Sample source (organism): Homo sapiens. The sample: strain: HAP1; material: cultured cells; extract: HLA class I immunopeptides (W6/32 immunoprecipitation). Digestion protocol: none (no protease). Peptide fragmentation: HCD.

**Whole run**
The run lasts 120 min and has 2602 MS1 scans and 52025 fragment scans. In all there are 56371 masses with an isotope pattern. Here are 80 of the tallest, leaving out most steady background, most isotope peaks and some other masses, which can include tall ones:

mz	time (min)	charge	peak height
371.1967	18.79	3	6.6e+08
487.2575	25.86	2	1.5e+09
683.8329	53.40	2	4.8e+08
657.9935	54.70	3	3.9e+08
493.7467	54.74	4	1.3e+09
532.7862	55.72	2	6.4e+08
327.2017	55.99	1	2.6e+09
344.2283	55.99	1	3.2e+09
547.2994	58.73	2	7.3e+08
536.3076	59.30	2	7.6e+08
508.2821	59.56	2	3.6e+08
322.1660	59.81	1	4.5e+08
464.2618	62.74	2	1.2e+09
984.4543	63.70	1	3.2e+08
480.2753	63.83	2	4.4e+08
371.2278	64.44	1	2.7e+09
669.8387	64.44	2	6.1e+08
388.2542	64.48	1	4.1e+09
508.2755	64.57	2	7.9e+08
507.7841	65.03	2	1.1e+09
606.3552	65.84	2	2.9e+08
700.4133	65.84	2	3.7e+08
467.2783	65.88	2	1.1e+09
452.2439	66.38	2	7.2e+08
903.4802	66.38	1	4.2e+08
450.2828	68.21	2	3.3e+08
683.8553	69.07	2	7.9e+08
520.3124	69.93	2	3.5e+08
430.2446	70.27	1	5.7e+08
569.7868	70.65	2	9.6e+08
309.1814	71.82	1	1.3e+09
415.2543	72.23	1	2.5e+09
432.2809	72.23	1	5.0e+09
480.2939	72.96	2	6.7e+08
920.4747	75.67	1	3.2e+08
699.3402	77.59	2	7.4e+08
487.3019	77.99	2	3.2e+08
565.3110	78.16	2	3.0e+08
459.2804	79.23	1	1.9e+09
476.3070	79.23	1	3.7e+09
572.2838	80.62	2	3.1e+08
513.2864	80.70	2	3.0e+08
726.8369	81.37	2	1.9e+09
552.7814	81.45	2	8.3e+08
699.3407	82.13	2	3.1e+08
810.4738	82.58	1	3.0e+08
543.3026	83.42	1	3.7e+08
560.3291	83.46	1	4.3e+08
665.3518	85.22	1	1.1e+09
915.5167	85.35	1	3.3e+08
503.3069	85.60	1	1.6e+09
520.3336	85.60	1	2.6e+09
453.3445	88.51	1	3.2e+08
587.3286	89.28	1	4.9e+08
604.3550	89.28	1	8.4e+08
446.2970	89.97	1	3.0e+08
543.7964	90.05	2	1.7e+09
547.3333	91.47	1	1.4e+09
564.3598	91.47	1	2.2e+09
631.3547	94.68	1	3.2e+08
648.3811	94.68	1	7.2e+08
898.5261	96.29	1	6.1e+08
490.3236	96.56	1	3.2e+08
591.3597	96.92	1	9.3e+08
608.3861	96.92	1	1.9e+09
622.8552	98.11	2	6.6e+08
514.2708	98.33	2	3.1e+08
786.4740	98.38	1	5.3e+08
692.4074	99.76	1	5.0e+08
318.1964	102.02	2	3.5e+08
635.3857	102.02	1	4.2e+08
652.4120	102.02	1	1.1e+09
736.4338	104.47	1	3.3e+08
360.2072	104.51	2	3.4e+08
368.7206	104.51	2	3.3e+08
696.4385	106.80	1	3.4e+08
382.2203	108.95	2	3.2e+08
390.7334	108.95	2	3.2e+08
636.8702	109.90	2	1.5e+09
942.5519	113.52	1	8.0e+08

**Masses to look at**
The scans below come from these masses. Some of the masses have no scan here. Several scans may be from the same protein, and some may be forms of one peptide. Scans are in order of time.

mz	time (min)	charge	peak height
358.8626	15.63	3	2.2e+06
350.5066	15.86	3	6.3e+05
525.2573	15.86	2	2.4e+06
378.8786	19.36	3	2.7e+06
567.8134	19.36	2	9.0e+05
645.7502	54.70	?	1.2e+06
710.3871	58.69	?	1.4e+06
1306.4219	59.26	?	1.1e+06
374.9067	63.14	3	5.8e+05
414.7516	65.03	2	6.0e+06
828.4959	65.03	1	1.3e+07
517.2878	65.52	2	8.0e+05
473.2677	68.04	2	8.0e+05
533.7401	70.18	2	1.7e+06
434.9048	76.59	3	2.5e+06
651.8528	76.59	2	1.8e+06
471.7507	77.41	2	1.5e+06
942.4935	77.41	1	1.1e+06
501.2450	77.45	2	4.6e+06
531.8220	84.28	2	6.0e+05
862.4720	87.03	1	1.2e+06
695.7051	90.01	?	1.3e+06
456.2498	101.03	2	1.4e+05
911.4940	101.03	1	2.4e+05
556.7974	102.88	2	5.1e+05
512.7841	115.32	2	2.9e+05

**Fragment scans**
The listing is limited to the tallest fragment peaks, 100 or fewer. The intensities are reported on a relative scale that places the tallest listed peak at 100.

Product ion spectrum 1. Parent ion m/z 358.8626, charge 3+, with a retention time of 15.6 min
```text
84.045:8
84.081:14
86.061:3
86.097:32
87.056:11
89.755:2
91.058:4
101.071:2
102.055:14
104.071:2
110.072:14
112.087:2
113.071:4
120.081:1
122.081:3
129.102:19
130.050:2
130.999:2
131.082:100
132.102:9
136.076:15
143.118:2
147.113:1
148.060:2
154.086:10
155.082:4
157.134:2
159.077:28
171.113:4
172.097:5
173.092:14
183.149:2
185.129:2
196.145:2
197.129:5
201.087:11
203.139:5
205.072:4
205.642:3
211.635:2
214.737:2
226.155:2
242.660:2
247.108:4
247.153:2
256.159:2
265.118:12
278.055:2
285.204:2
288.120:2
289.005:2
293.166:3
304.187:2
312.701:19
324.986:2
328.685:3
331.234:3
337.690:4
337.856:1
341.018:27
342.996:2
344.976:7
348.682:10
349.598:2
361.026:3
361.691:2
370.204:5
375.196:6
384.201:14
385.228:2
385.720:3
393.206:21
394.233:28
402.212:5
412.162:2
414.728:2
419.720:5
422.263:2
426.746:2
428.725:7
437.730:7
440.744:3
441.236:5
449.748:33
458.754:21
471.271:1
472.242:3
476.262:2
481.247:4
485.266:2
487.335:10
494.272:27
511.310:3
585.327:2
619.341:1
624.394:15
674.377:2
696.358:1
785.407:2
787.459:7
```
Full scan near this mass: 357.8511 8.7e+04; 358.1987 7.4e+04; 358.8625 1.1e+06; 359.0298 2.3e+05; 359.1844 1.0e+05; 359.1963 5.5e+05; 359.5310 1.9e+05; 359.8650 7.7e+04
Candidates, best first:
* SAEYHRKAL, 99%
From: Mortality factor 4-like protein 2 (MORF4L2, Q15014)
Peak identities:
mz,ion
132.10,y1
203.14,y2
331.23,y3
487.34,y4
624.39,y5
312.70,y5^2
787.46,y6
394.23,y6^2
458.75,y7^2
494.27,y8^2
159.08,b2
288.12,b3
472.24,b8^2
185.13,y2-H2O
304.19,y5-NH3^2
385.72,y6-NH3^2
449.75,y7-H2O^2
485.27,y8-H2O^2
131.08,a2
173.09,int(AE-CO)
201.09,int(AE)
285.20,int(RK)
422.26,int(HRK)
585.33,int(YHRK)
84.05,immonium E-H2O
84.08,immonium K-NH3
86.10,immonium L/I
102.06,immonium E
110.07,immonium H
112.09,immonium R-NH3
136.08,immonium Y

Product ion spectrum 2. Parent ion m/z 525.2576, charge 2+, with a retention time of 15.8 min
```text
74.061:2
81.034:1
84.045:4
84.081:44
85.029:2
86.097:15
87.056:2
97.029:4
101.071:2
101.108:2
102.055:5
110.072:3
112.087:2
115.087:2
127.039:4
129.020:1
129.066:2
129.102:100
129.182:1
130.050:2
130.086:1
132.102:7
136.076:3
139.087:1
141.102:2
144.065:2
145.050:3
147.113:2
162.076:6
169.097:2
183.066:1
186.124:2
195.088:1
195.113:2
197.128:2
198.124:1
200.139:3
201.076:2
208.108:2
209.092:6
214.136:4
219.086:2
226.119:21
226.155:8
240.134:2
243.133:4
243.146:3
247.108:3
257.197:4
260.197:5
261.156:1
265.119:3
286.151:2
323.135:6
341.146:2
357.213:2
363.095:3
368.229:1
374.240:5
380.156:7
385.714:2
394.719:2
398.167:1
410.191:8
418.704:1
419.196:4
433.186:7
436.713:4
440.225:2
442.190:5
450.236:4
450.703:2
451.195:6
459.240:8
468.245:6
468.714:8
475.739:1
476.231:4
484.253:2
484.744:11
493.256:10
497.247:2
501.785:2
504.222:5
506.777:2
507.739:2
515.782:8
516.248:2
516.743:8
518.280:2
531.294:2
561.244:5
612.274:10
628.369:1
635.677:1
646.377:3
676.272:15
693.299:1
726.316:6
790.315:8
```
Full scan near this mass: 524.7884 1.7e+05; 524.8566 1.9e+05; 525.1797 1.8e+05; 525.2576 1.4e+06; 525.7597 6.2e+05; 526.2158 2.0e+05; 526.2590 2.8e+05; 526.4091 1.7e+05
Candidates, best first:
* REM(ox)AGDNKL, 99%
From: Stress-70 protein, mitochondrial (HSPA9, P38646)
Peak identities:
mz,ion
132.10,y1
260.20,y2
374.24,y3
286.15,b2
433.19,b3
504.22,b4
561.24,b5
676.27,b6
790.32,b7
357.21,y3-NH3
440.23,b4-CH4SO
497.25,b5-CH4SO
612.27,b6-CH4SO
726.32,b7-CH4SO
450.70,b8-H2O^2
451.20,b8-NH3^2
476.23,a4
493.26,p-CH4SO^2
516.25,p-H2O^2
516.74,p-NH3^2
84.05,immonium E-H2O
84.08,immonium K-NH3
86.10,immonium L/I
87.06,immonium N
101.11,immonium K
102.06,immonium E
112.09,immonium R-NH3

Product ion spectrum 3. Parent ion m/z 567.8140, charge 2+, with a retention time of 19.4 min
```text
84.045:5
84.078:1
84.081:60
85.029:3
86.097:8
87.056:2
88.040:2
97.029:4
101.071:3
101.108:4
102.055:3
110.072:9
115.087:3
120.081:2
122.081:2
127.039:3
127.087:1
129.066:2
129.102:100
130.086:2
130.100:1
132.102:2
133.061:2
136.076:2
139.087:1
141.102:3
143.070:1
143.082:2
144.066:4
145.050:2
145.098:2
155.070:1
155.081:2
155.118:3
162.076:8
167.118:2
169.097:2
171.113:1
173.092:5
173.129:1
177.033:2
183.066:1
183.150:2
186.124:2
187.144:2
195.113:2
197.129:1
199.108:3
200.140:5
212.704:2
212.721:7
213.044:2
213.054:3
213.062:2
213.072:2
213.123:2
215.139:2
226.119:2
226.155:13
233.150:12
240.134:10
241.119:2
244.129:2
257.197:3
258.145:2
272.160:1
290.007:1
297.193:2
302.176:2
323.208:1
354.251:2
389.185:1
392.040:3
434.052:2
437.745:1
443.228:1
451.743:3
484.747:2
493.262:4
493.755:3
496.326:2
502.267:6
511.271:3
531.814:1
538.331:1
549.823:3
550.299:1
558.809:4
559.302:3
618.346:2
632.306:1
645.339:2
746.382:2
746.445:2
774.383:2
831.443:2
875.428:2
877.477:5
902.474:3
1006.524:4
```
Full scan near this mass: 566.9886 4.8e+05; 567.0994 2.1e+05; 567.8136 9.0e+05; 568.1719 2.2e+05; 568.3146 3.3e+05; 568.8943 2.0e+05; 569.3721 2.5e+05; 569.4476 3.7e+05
Candidates, best first:
* KEMKDKAATL, 99%
From: Alpha- and gamma-adaptin-binding protein p34 (AAGAB, Q6PD74)
Peak identities:
mz,ion
132.10,y1
233.15,y2
618.35,y6
746.45,y7
877.48,y8
1006.52,y9
258.15,b2
389.19,b3
632.31,b5
831.44,b7
902.47,b8
451.74,b8^2
502.27,b9^2
215.14,y2-H2O
240.13,b2-H2O
241.12,b2-NH3
443.23,b8-NH3^2
493.26,b9-H2O^2
493.76,b9-NH3^2
101.11,a1
558.81,p-H2O^2
559.30,p-NH3^2
226.12,int(AAT-H2O)
244.13,int(AAT)
84.05,immonium E-H2O
84.08,immonium K-NH3
86.10,immonium L/I
88.04,immonium D
102.06,immonium E

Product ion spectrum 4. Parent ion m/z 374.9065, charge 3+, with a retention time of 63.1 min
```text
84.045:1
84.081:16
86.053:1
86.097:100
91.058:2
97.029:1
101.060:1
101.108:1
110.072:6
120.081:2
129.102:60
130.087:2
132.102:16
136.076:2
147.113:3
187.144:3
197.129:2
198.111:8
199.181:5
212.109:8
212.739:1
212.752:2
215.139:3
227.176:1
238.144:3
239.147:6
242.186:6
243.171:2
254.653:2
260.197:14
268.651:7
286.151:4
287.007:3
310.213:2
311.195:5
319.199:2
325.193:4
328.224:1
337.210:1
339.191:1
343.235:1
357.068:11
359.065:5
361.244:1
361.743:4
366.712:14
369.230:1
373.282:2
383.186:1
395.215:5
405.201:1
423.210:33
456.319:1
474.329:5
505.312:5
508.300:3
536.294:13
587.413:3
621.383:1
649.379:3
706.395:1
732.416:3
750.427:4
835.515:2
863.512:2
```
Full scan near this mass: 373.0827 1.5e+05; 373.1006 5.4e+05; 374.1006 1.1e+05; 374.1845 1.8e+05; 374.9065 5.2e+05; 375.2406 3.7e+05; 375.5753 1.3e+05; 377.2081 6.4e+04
Candidates, best first:
* REHLITLKL, 99%
From: E3 ubiquitin-protein ligase FANCL (FANCL, Q9NW38)
Peak identities:
mz,ion
132.10,y1
260.20,y2
373.28,y3
187.14,y3^2
474.33,y4
587.41,y5
286.15,b2
423.21,b3
212.11,b3^2
536.29,b4
268.65,b4^2
649.38,b5
325.19,b5^2
750.43,b6
863.51,b7
242.19,y2-H2O
243.17,y2-NH3
456.32,y4-H2O
405.20,b3-H2O
732.42,b6-H2O
366.71,b6-H2O^2
395.22,a3
508.30,a4
621.38,a5
835.52,a7
369.23,p-NH3^3
197.13,int(IT-H2O)
199.18,int(LI-CO)
215.14,int(IT)
227.18,int(LI)
310.21,int(LIT-H2O)
328.22,int(LIT)
343.24,int(TLK)
84.05,immonium E-H2O
84.08,immonium K-NH3
86.10,immonium L/I
101.11,immonium K
110.07,immonium H

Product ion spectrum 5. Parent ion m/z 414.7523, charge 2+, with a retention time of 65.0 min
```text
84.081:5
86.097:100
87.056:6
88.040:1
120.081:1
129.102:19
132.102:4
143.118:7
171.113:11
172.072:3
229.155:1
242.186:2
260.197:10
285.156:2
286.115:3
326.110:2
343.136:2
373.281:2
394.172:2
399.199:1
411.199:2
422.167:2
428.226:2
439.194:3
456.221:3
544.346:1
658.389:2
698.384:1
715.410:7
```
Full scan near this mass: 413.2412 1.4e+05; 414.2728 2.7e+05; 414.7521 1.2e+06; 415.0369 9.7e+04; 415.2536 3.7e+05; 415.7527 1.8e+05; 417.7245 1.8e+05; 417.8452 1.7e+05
Candidates, best first:
* LGNGNIKL, 90%
From: Proliferating cell nuclear antigen (PCNA, P12004)
Peak identities:
mz,ion
132.10,y1
260.20,y2
373.28,y3
544.35,y5
658.39,y6
715.41,y7
171.11,b2
285.16,b3
456.22,b5
242.19,y2-H2O
698.38,y7-NH3
439.19,b5-NH3
143.12,a2
428.23,a5
172.07,int(GN)
286.12,int(NGN)
343.14,int(GNGN)
399.20,int(NGNI)
84.08,immonium K-NH3
86.10,immonium L/I
87.06,immonium N

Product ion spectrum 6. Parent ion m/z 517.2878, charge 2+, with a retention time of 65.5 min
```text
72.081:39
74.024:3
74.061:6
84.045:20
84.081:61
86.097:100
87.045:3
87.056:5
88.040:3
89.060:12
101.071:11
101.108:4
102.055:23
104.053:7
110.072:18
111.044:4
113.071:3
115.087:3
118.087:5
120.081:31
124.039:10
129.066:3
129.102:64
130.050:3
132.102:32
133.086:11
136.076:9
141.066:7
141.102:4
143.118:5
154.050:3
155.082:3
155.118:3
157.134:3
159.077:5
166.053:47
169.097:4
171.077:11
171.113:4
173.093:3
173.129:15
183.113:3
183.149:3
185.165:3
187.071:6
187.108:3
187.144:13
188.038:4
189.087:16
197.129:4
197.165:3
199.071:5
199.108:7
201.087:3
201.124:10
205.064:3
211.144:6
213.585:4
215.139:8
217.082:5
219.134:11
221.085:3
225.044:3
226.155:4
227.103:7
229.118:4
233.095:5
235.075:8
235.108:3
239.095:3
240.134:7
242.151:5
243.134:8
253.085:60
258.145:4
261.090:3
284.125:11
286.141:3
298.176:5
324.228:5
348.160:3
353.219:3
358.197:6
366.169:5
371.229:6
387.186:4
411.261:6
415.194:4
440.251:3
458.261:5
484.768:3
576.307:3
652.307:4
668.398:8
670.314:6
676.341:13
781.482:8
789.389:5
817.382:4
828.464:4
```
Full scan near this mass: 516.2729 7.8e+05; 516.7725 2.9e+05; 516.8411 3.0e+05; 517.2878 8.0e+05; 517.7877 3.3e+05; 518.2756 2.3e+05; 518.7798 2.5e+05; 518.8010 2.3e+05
Candidates, best first:
* KEISPLLSM(ox), 99%
From: Short transient receptor potential channel 4-associated protein (TRPC4AP, Q8TEL6)
Peak identities:
mz,ion
166.05,y1
253.09,y2
366.17,y3
576.31,y5
258.15,b2
371.23,b3
458.26,b4
668.40,b6
781.48,b7
189.09,y2-CH4SO
235.08,y2-H2O
348.16,y3-H2O
240.13,b2-H2O
353.22,b3-H2O
440.25,b4-H2O
101.11,a1
298.18,int(ISP)
324.23,int(PLL)
411.26,int(ISPL)
84.05,immonium E-H2O
84.08,immonium K-NH3
86.10,immonium L/I
102.06,immonium E
104.05,immonium M

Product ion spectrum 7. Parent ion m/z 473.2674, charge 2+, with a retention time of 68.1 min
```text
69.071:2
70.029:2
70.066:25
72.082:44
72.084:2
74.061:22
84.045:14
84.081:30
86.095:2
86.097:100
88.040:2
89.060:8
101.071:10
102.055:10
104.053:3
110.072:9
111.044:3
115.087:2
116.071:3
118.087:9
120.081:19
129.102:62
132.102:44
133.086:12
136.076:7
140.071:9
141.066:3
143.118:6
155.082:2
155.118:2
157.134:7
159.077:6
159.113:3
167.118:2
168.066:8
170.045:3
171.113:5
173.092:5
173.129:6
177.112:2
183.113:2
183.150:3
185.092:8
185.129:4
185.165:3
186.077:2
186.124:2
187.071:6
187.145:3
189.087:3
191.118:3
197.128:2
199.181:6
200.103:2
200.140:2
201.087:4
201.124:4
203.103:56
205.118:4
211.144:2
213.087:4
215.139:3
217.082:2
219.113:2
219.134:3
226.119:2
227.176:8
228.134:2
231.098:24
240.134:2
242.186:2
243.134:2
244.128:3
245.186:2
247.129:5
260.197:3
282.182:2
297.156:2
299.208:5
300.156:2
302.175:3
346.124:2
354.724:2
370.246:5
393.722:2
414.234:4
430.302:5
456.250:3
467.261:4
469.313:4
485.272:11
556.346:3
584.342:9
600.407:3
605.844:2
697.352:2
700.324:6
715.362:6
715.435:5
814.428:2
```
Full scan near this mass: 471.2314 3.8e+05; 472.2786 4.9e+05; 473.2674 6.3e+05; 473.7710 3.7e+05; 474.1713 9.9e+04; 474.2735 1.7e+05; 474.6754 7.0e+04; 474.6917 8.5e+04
Candidates, best first:
* TEDGLKAVI, 98%
From: Kelch-like protein 11 (KLHL11, Q9NVR0)
Peak identities:
mz,ion
132.10,y1
430.30,y4
600.41,y6
715.44,y7
231.10,b2
346.12,b3
715.36,b7
814.43,b8
213.09,b2-H2O
697.35,b7-H2O
74.06,a1
203.10,a2
143.12,int(GL-CO)
171.11,int(GL)
200.14,int(KA)
242.19,int(LK)
299.21,int(GLK)
370.25,int(GLKA)
414.23,int(DGLK)
72.08,immonium V
84.05,immonium E-H2O
84.08,immonium K-NH3
86.10,immonium L/I
88.04,immonium D
102.06,immonium E

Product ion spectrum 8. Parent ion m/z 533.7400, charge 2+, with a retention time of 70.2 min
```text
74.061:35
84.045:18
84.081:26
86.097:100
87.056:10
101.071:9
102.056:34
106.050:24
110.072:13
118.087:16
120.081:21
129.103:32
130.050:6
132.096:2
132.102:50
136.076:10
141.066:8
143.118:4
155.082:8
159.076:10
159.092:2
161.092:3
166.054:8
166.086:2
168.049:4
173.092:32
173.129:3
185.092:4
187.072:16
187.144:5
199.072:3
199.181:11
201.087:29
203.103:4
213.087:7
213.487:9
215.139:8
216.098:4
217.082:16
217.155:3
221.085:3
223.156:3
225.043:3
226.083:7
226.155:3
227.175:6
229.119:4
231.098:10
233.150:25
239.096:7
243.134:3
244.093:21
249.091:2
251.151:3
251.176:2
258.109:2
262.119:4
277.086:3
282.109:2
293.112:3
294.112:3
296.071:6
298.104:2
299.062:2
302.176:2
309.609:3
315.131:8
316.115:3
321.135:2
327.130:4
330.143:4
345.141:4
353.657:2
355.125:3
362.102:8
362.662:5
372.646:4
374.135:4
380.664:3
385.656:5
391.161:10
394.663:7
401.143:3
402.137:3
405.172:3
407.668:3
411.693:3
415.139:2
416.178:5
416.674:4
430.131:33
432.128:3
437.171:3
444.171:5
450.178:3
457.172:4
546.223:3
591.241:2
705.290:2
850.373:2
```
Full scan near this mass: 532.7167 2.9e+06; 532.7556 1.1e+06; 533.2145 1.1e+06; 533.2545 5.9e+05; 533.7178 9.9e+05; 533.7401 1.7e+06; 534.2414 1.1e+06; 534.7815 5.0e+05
Candidates, best first:
* AENEFNETL, 99%
From: DEP domain-containing protein 4 (DEPDC4, Q8N2C3)
Peak identities:
mz,ion
132.10,y1
233.15,y2
201.09,b2
315.13,b3
444.17,b4
591.24,b5
705.29,b6
215.14,y2-H2O
298.10,b3-NH3
173.09,a2
416.18,a4
327.13,int(NET-H2O)
345.14,int(NET)
391.16,int(NEF)
74.06,immonium T
84.05,immonium E-H2O
86.10,immonium L/I
87.06,immonium N
102.06,immonium E
120.08,immonium F

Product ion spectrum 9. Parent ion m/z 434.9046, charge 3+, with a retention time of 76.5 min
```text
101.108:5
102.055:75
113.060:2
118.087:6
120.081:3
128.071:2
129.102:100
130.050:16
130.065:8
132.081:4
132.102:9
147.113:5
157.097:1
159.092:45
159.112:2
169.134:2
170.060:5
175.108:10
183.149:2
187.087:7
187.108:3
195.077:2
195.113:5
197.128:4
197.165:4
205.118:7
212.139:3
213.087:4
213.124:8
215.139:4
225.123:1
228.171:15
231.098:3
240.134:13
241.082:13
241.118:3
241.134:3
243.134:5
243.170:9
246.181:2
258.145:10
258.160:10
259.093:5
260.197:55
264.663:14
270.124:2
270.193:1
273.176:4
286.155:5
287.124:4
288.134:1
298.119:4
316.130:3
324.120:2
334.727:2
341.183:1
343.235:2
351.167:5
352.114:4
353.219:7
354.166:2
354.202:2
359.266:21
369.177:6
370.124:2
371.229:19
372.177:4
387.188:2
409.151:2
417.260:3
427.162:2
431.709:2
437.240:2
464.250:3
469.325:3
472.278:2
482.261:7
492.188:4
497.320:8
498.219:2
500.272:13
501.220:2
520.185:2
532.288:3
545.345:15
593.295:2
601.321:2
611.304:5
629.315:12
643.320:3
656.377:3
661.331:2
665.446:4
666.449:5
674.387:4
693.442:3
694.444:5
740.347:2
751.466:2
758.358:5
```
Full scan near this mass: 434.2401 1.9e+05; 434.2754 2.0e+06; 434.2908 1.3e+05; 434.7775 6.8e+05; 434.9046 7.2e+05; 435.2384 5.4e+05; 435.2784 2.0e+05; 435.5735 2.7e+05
Candidates, best first:
* KELEEEWVKL, 99%
From: Cytoskeleton-associated protein 5 (CKAP5, Q14008)
Peak identities:
mz,ion
132.10,y1
260.20,y2
359.27,y3
545.35,y4
273.18,y4^2
674.39,y5
258.15,b2
371.23,b3
500.27,b4
629.32,b5
758.36,b6
243.17,y2-NH3
264.66,y4-NH3^2
656.38,y5-H2O
240.13,b2-H2O
241.12,b2-NH3
353.22,b3-H2O
354.20,b3-NH3
482.26,b4-H2O
611.30,b5-H2O
740.35,b6-H2O
101.11,a1
343.24,a3
472.28,a4
601.32,a5
354.17,int(ELE-H2O)
372.18,int(ELE)
501.22,int(ELEE)
102.06,immonium E
159.09,immonium W

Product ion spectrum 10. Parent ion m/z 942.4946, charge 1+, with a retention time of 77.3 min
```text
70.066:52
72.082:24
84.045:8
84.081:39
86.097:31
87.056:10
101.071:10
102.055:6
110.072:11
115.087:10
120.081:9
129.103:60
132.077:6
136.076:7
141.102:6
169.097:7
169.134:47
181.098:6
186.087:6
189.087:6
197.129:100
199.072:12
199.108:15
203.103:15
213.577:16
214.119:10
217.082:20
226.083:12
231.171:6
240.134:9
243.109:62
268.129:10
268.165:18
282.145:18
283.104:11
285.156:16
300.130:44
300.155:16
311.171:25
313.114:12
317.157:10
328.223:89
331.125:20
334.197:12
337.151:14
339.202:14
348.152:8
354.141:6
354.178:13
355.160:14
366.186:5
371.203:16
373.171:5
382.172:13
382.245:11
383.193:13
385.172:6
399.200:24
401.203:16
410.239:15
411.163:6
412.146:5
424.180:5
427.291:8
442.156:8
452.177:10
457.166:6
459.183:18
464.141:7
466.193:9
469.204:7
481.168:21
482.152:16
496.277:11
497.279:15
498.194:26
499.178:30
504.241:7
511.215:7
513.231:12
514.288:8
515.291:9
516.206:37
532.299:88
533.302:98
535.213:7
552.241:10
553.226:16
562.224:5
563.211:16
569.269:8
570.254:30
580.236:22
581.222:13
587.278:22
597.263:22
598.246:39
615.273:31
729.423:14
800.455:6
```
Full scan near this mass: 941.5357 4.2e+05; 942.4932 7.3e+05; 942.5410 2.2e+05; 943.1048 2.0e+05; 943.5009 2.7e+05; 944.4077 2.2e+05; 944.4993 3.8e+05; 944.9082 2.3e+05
Candidates, best first:
* SENQGVPVL, 99%
From: ADP-ribosylation factor-like protein 4A (ARL4A, P40617)
Peak identities:
mz,ion
231.17,y2
328.22,y3
427.29,y4
217.08,b2
331.13,b3
459.18,b4
516.21,b5
615.27,b6
442.16,b4-NH3
498.19,b5-H2O
499.18,b5-NH3
597.26,b6-H2O
598.25,b6-NH3
189.09,a2
587.28,a6
285.16,int(QGV)
300.13,int(NQG)
399.20,int(NQGV)
70.07,immonium P
72.08,immonium V
84.05,immonium E-H2O
86.10,immonium L/I
87.06,immonium N
101.07,immonium Q
102.06,immonium E
Likely interfering peptide: AAAPVPTTTL, 1+, precursor 941.53. Ions: b3 214.12, b4 311.17, y3 334.20, b5 410.24, y5 532.30

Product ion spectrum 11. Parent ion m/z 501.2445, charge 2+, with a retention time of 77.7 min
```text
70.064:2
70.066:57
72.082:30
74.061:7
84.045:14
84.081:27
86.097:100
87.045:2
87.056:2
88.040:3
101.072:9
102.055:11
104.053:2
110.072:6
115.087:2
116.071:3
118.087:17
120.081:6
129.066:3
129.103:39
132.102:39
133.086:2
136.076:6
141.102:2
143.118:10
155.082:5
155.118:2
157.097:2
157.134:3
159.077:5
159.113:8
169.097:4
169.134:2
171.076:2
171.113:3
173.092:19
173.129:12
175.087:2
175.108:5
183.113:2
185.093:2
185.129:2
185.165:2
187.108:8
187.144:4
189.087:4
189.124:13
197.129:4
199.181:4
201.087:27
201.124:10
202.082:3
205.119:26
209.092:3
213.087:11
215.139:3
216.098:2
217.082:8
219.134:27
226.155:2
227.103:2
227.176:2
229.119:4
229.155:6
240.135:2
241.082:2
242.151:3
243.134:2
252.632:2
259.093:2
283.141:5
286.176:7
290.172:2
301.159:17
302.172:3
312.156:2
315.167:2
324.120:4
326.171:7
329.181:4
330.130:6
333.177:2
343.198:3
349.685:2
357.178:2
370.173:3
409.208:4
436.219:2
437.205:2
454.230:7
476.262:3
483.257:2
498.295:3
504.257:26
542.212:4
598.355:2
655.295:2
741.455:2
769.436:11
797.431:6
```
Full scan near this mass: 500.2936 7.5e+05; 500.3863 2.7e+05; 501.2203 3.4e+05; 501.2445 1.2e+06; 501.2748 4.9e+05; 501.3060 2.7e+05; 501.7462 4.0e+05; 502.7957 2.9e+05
Candidates, best first:
* AEEPDLQSL, 98%
From: Zinc finger protein 335 (ZNF335, Q9H4Z2)
Peak identities:
mz,ion
132.10,y1
219.13,y2
201.09,b2
330.13,b3
542.21,b5
655.30,b6
201.12,y2-H2O
329.18,y3-H2O
173.09,a2
326.17,int(PDL)
357.18,int(DLQ)
454.23,int(PDLQ)
70.07,immonium P
84.05,immonium E-H2O
86.10,immonium L/I
88.04,immonium D
101.07,immonium Q
102.06,immonium E

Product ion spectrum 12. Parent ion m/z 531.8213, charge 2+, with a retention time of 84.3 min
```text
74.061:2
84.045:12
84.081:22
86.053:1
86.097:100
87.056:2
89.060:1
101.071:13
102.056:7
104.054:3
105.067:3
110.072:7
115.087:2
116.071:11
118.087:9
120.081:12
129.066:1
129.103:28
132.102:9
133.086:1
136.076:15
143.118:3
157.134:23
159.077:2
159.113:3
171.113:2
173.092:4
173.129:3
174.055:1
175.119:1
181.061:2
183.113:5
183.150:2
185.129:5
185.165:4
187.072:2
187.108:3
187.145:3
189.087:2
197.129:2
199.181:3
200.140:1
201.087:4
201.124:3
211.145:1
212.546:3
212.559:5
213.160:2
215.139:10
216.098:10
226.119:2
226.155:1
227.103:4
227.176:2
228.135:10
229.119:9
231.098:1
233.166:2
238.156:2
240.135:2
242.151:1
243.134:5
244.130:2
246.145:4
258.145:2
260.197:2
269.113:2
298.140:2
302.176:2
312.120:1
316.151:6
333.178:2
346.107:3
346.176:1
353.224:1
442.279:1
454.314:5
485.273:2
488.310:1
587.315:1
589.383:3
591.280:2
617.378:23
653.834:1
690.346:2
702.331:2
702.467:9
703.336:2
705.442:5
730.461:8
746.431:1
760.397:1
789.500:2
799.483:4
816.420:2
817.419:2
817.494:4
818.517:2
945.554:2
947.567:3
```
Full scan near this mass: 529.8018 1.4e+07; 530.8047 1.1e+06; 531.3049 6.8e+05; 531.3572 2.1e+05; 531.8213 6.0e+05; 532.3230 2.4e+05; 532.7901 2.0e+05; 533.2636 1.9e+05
Candidates, best first:
* RLLAYISQV, 99%
From: Short transient receptor potential channel 4-associated protein (TRPC4AP, Q8TEL6)
Peak identities:
mz,ion
118.09,y1
246.15,y2
333.18,y3
454.31,b4
617.38,b5
730.46,b6
817.49,b7
945.55,b8
228.14,y2-H2O
229.12,y2-NH3
316.15,y3-NH3
799.48,b7-H2O
589.38,a5
702.47,a6
789.50,a7
84.05,immonium Q-NH3
86.10,immonium L/I
101.07,immonium Q
136.08,immonium Y

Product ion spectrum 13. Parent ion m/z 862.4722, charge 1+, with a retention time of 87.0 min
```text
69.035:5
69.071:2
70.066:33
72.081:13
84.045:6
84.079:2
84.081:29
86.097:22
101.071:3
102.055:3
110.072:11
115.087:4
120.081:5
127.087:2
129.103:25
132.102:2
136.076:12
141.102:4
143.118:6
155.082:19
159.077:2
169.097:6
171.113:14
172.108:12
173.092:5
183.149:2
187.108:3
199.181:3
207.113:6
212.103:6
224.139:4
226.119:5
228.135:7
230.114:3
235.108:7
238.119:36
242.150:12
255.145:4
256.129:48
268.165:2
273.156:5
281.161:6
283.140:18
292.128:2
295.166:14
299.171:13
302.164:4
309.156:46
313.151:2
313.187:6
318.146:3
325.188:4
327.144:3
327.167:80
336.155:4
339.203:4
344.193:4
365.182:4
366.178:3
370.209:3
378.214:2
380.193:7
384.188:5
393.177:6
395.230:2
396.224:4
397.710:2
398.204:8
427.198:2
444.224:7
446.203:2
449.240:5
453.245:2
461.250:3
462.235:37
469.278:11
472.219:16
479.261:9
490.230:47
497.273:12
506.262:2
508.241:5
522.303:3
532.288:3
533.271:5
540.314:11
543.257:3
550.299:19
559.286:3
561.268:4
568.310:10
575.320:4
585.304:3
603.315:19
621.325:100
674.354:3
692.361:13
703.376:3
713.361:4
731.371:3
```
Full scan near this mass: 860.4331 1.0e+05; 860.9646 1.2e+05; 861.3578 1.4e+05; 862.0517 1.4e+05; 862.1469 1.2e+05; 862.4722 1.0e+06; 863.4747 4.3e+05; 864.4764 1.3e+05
Candidates, best first:
* GLAPGTAYL, 99%
From: von Willebrand factor A domain-containing protein 1 (VWA1, Q6PCB0)
Peak identities:
mz,ion
132.10,y1
295.17,y2
621.33,y6
692.36,y7
171.11,b2
242.15,b3
339.20,b4
396.22,b5
497.27,b6
568.31,b7
731.37,b8
449.24,y4-H2O
506.26,y5-H2O
603.32,y6-H2O
674.35,y7-H2O
378.21,b5-H2O
479.26,b6-H2O
550.30,b7-H2O
713.36,b8-H2O
143.12,a2
469.28,a6
540.31,a7
703.38,a8
212.10,int(GTA-H2O)
226.12,int(APG)
230.11,int(GTA)
238.12,int(PGT-H2O)
256.13,int(PGT)
318.15,int(TAY-H2O)
327.17,int(APGT)
336.16,int(TAY)
393.18,int(GTAY)
490.23,int(PGTAY)
70.07,immonium P
86.10,immonium L/I
136.08,immonium Y

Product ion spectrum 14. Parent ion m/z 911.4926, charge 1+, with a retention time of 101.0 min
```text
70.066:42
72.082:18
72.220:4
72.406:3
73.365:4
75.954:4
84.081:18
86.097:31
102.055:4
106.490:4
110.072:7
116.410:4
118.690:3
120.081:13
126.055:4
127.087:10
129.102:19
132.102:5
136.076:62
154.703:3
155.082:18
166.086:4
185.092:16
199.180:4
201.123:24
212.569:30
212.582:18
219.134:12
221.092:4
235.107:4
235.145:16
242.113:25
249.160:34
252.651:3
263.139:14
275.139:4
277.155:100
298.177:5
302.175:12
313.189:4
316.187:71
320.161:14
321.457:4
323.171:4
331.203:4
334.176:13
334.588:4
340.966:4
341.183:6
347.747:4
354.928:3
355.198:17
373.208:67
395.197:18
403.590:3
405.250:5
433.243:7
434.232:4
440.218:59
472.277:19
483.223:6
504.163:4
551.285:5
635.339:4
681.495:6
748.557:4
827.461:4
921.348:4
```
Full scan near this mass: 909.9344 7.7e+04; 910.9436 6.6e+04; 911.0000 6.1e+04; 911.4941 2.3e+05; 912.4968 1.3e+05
Candidates, best first:
* YLYVGPSL, 99%
From: Cytoskeleton-associated protein 5 (CKAP5, Q14008)
Peak identities:
mz,ion
132.10,y1
219.13,y2
316.19,y3
373.21,y4
472.28,y5
635.34,y6
277.16,b2
440.22,b3
201.12,y2-H2O
298.18,y3-H2O
355.20,y4-H2O
249.16,a2
127.09,int(GP-CO)
155.08,int(GP)
185.09,int(PS)
235.15,int(YV-CO)
242.11,int(GPS)
263.14,int(YV)
320.16,int(YVG)
341.18,int(VGPS)
433.24,int(LYVG)
70.07,immonium P
72.08,immonium V
86.10,immonium L/I
136.08,immonium Y

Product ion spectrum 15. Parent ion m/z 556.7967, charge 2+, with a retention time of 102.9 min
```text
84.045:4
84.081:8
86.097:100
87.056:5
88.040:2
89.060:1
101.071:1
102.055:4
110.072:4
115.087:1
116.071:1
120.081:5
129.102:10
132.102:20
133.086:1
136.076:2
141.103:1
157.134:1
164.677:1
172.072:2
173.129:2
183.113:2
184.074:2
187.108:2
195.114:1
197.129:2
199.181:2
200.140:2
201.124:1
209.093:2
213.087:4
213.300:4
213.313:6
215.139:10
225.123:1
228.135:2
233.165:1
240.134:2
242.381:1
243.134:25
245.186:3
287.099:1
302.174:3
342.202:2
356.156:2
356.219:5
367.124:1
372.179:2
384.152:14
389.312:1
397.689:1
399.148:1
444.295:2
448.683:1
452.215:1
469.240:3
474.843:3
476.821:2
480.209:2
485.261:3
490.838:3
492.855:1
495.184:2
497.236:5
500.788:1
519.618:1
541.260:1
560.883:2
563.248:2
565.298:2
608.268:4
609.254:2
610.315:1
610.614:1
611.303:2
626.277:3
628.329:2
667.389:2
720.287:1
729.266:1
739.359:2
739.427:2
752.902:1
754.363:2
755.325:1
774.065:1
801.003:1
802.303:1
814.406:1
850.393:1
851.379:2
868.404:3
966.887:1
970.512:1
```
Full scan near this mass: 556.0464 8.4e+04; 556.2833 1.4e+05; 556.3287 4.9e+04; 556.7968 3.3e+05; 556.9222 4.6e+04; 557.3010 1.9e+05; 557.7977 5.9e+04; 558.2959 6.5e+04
Candidates, best first:
* LEIEPDGNIL, 99%
From: Ninein (NIN, Q8N4C6)
Peak identities:
mz,ion
132.10,y1
245.19,y2
628.33,y6
243.13,b2
356.22,b3
485.26,b4
754.36,b7
868.40,b8
342.20,y3-NH3
610.32,y6-H2O
611.30,y6-NH3
739.36,y7-H2O
225.12,b2-H2O
850.39,b8-H2O
851.38,b8-NH3
215.14,a2
172.07,int(GN)
200.14,int(NI-CO)
213.09,int(PD)
228.14,int(NI)
287.10,int(DGN)
372.18,int(EIE)
384.15,int(PDGN)
399.15,int(EPDG)
497.24,int(PDGNI)
84.05,immonium E-H2O
86.10,immonium L/I
87.06,immonium N
88.04,immonium D
102.06,immonium E

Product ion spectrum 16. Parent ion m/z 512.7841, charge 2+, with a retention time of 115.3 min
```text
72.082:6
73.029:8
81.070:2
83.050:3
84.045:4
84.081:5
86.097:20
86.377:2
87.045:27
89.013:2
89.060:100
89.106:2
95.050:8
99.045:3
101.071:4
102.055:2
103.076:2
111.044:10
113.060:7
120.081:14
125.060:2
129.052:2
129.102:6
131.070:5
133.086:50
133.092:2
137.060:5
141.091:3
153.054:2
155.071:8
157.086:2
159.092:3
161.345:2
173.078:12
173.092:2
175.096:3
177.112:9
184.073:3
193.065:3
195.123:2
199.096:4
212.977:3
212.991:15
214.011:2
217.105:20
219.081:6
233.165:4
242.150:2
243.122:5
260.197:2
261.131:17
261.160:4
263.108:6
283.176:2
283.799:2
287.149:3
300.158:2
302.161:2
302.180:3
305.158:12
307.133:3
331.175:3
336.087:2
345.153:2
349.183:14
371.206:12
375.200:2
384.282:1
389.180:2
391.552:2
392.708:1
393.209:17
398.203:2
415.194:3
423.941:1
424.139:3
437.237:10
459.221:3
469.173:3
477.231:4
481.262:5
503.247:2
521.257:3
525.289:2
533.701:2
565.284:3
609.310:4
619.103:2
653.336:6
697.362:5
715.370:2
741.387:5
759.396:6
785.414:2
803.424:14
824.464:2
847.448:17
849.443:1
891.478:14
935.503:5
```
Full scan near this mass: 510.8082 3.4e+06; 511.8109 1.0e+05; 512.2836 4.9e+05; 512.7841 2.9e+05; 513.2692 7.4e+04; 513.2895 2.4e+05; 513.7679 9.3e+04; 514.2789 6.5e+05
Candidates, best first: unknown

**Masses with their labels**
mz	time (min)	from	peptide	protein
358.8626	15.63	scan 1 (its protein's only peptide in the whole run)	SAEYHRKAL	MORF4L2 (rests on one peptide)
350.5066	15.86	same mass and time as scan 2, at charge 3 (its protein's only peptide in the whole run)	REM(ox)AGDNKL	HSPA9 (rests on one peptide)
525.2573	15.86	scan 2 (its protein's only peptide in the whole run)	REM(ox)AGDNKL	HSPA9 (rests on one peptide)
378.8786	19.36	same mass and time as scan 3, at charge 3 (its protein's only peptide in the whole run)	KEMKDKAATL	AAGAB (rests on one peptide)
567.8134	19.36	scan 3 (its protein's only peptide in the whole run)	KEMKDKAATL	AAGAB (rests on one peptide)
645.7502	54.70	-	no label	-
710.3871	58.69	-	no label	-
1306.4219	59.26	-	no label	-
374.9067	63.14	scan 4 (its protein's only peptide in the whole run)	REHLITLKL	FANCL (rests on one peptide)
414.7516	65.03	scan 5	LGNGNIKL	PCNA
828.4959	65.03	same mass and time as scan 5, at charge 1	LGNGNIKL	PCNA
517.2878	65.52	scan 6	KEISPLLSM(ox)	TRPC4AP
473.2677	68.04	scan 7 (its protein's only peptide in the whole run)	TEDGLKAVI	KLHL11 (rests on one peptide)
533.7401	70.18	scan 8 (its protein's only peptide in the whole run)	AENEFNETL	DEPDC4 (rests on one peptide)
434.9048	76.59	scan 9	KELEEEWVKL	CKAP5
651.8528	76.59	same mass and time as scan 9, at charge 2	KELEEEWVKL	CKAP5
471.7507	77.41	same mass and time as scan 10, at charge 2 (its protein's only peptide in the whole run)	SENQGVPVL	ARL4A (rests on one peptide)
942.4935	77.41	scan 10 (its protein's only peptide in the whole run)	SENQGVPVL	ARL4A (rests on one peptide)
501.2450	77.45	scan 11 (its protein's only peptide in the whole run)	AEEPDLQSL	ZNF335 (rests on one peptide)
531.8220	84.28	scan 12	RLLAYISQV	TRPC4AP
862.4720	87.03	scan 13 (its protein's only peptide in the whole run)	GLAPGTAYL	VWA1 (rests on one peptide)
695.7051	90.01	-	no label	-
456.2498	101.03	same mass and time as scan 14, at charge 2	YLYVGPSL	CKAP5
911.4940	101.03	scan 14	YLYVGPSL	CKAP5
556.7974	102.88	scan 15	LEIEPDGNIL	NIN
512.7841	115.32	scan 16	no label	-

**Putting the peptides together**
- Scans 6 and 12: 2 peptides of Short transient receptor potential channel 4-associated protein (TRPC4AP, Q8TEL6). These scans cover residues 99-107 and 654-662 of its 797 residues.
- Scans 9 and 14: 2 peptides of Cytoskeleton-associated protein 5 (CKAP5, Q14008). These scans cover residues 212-221 and 783-790 of its 2032 residues.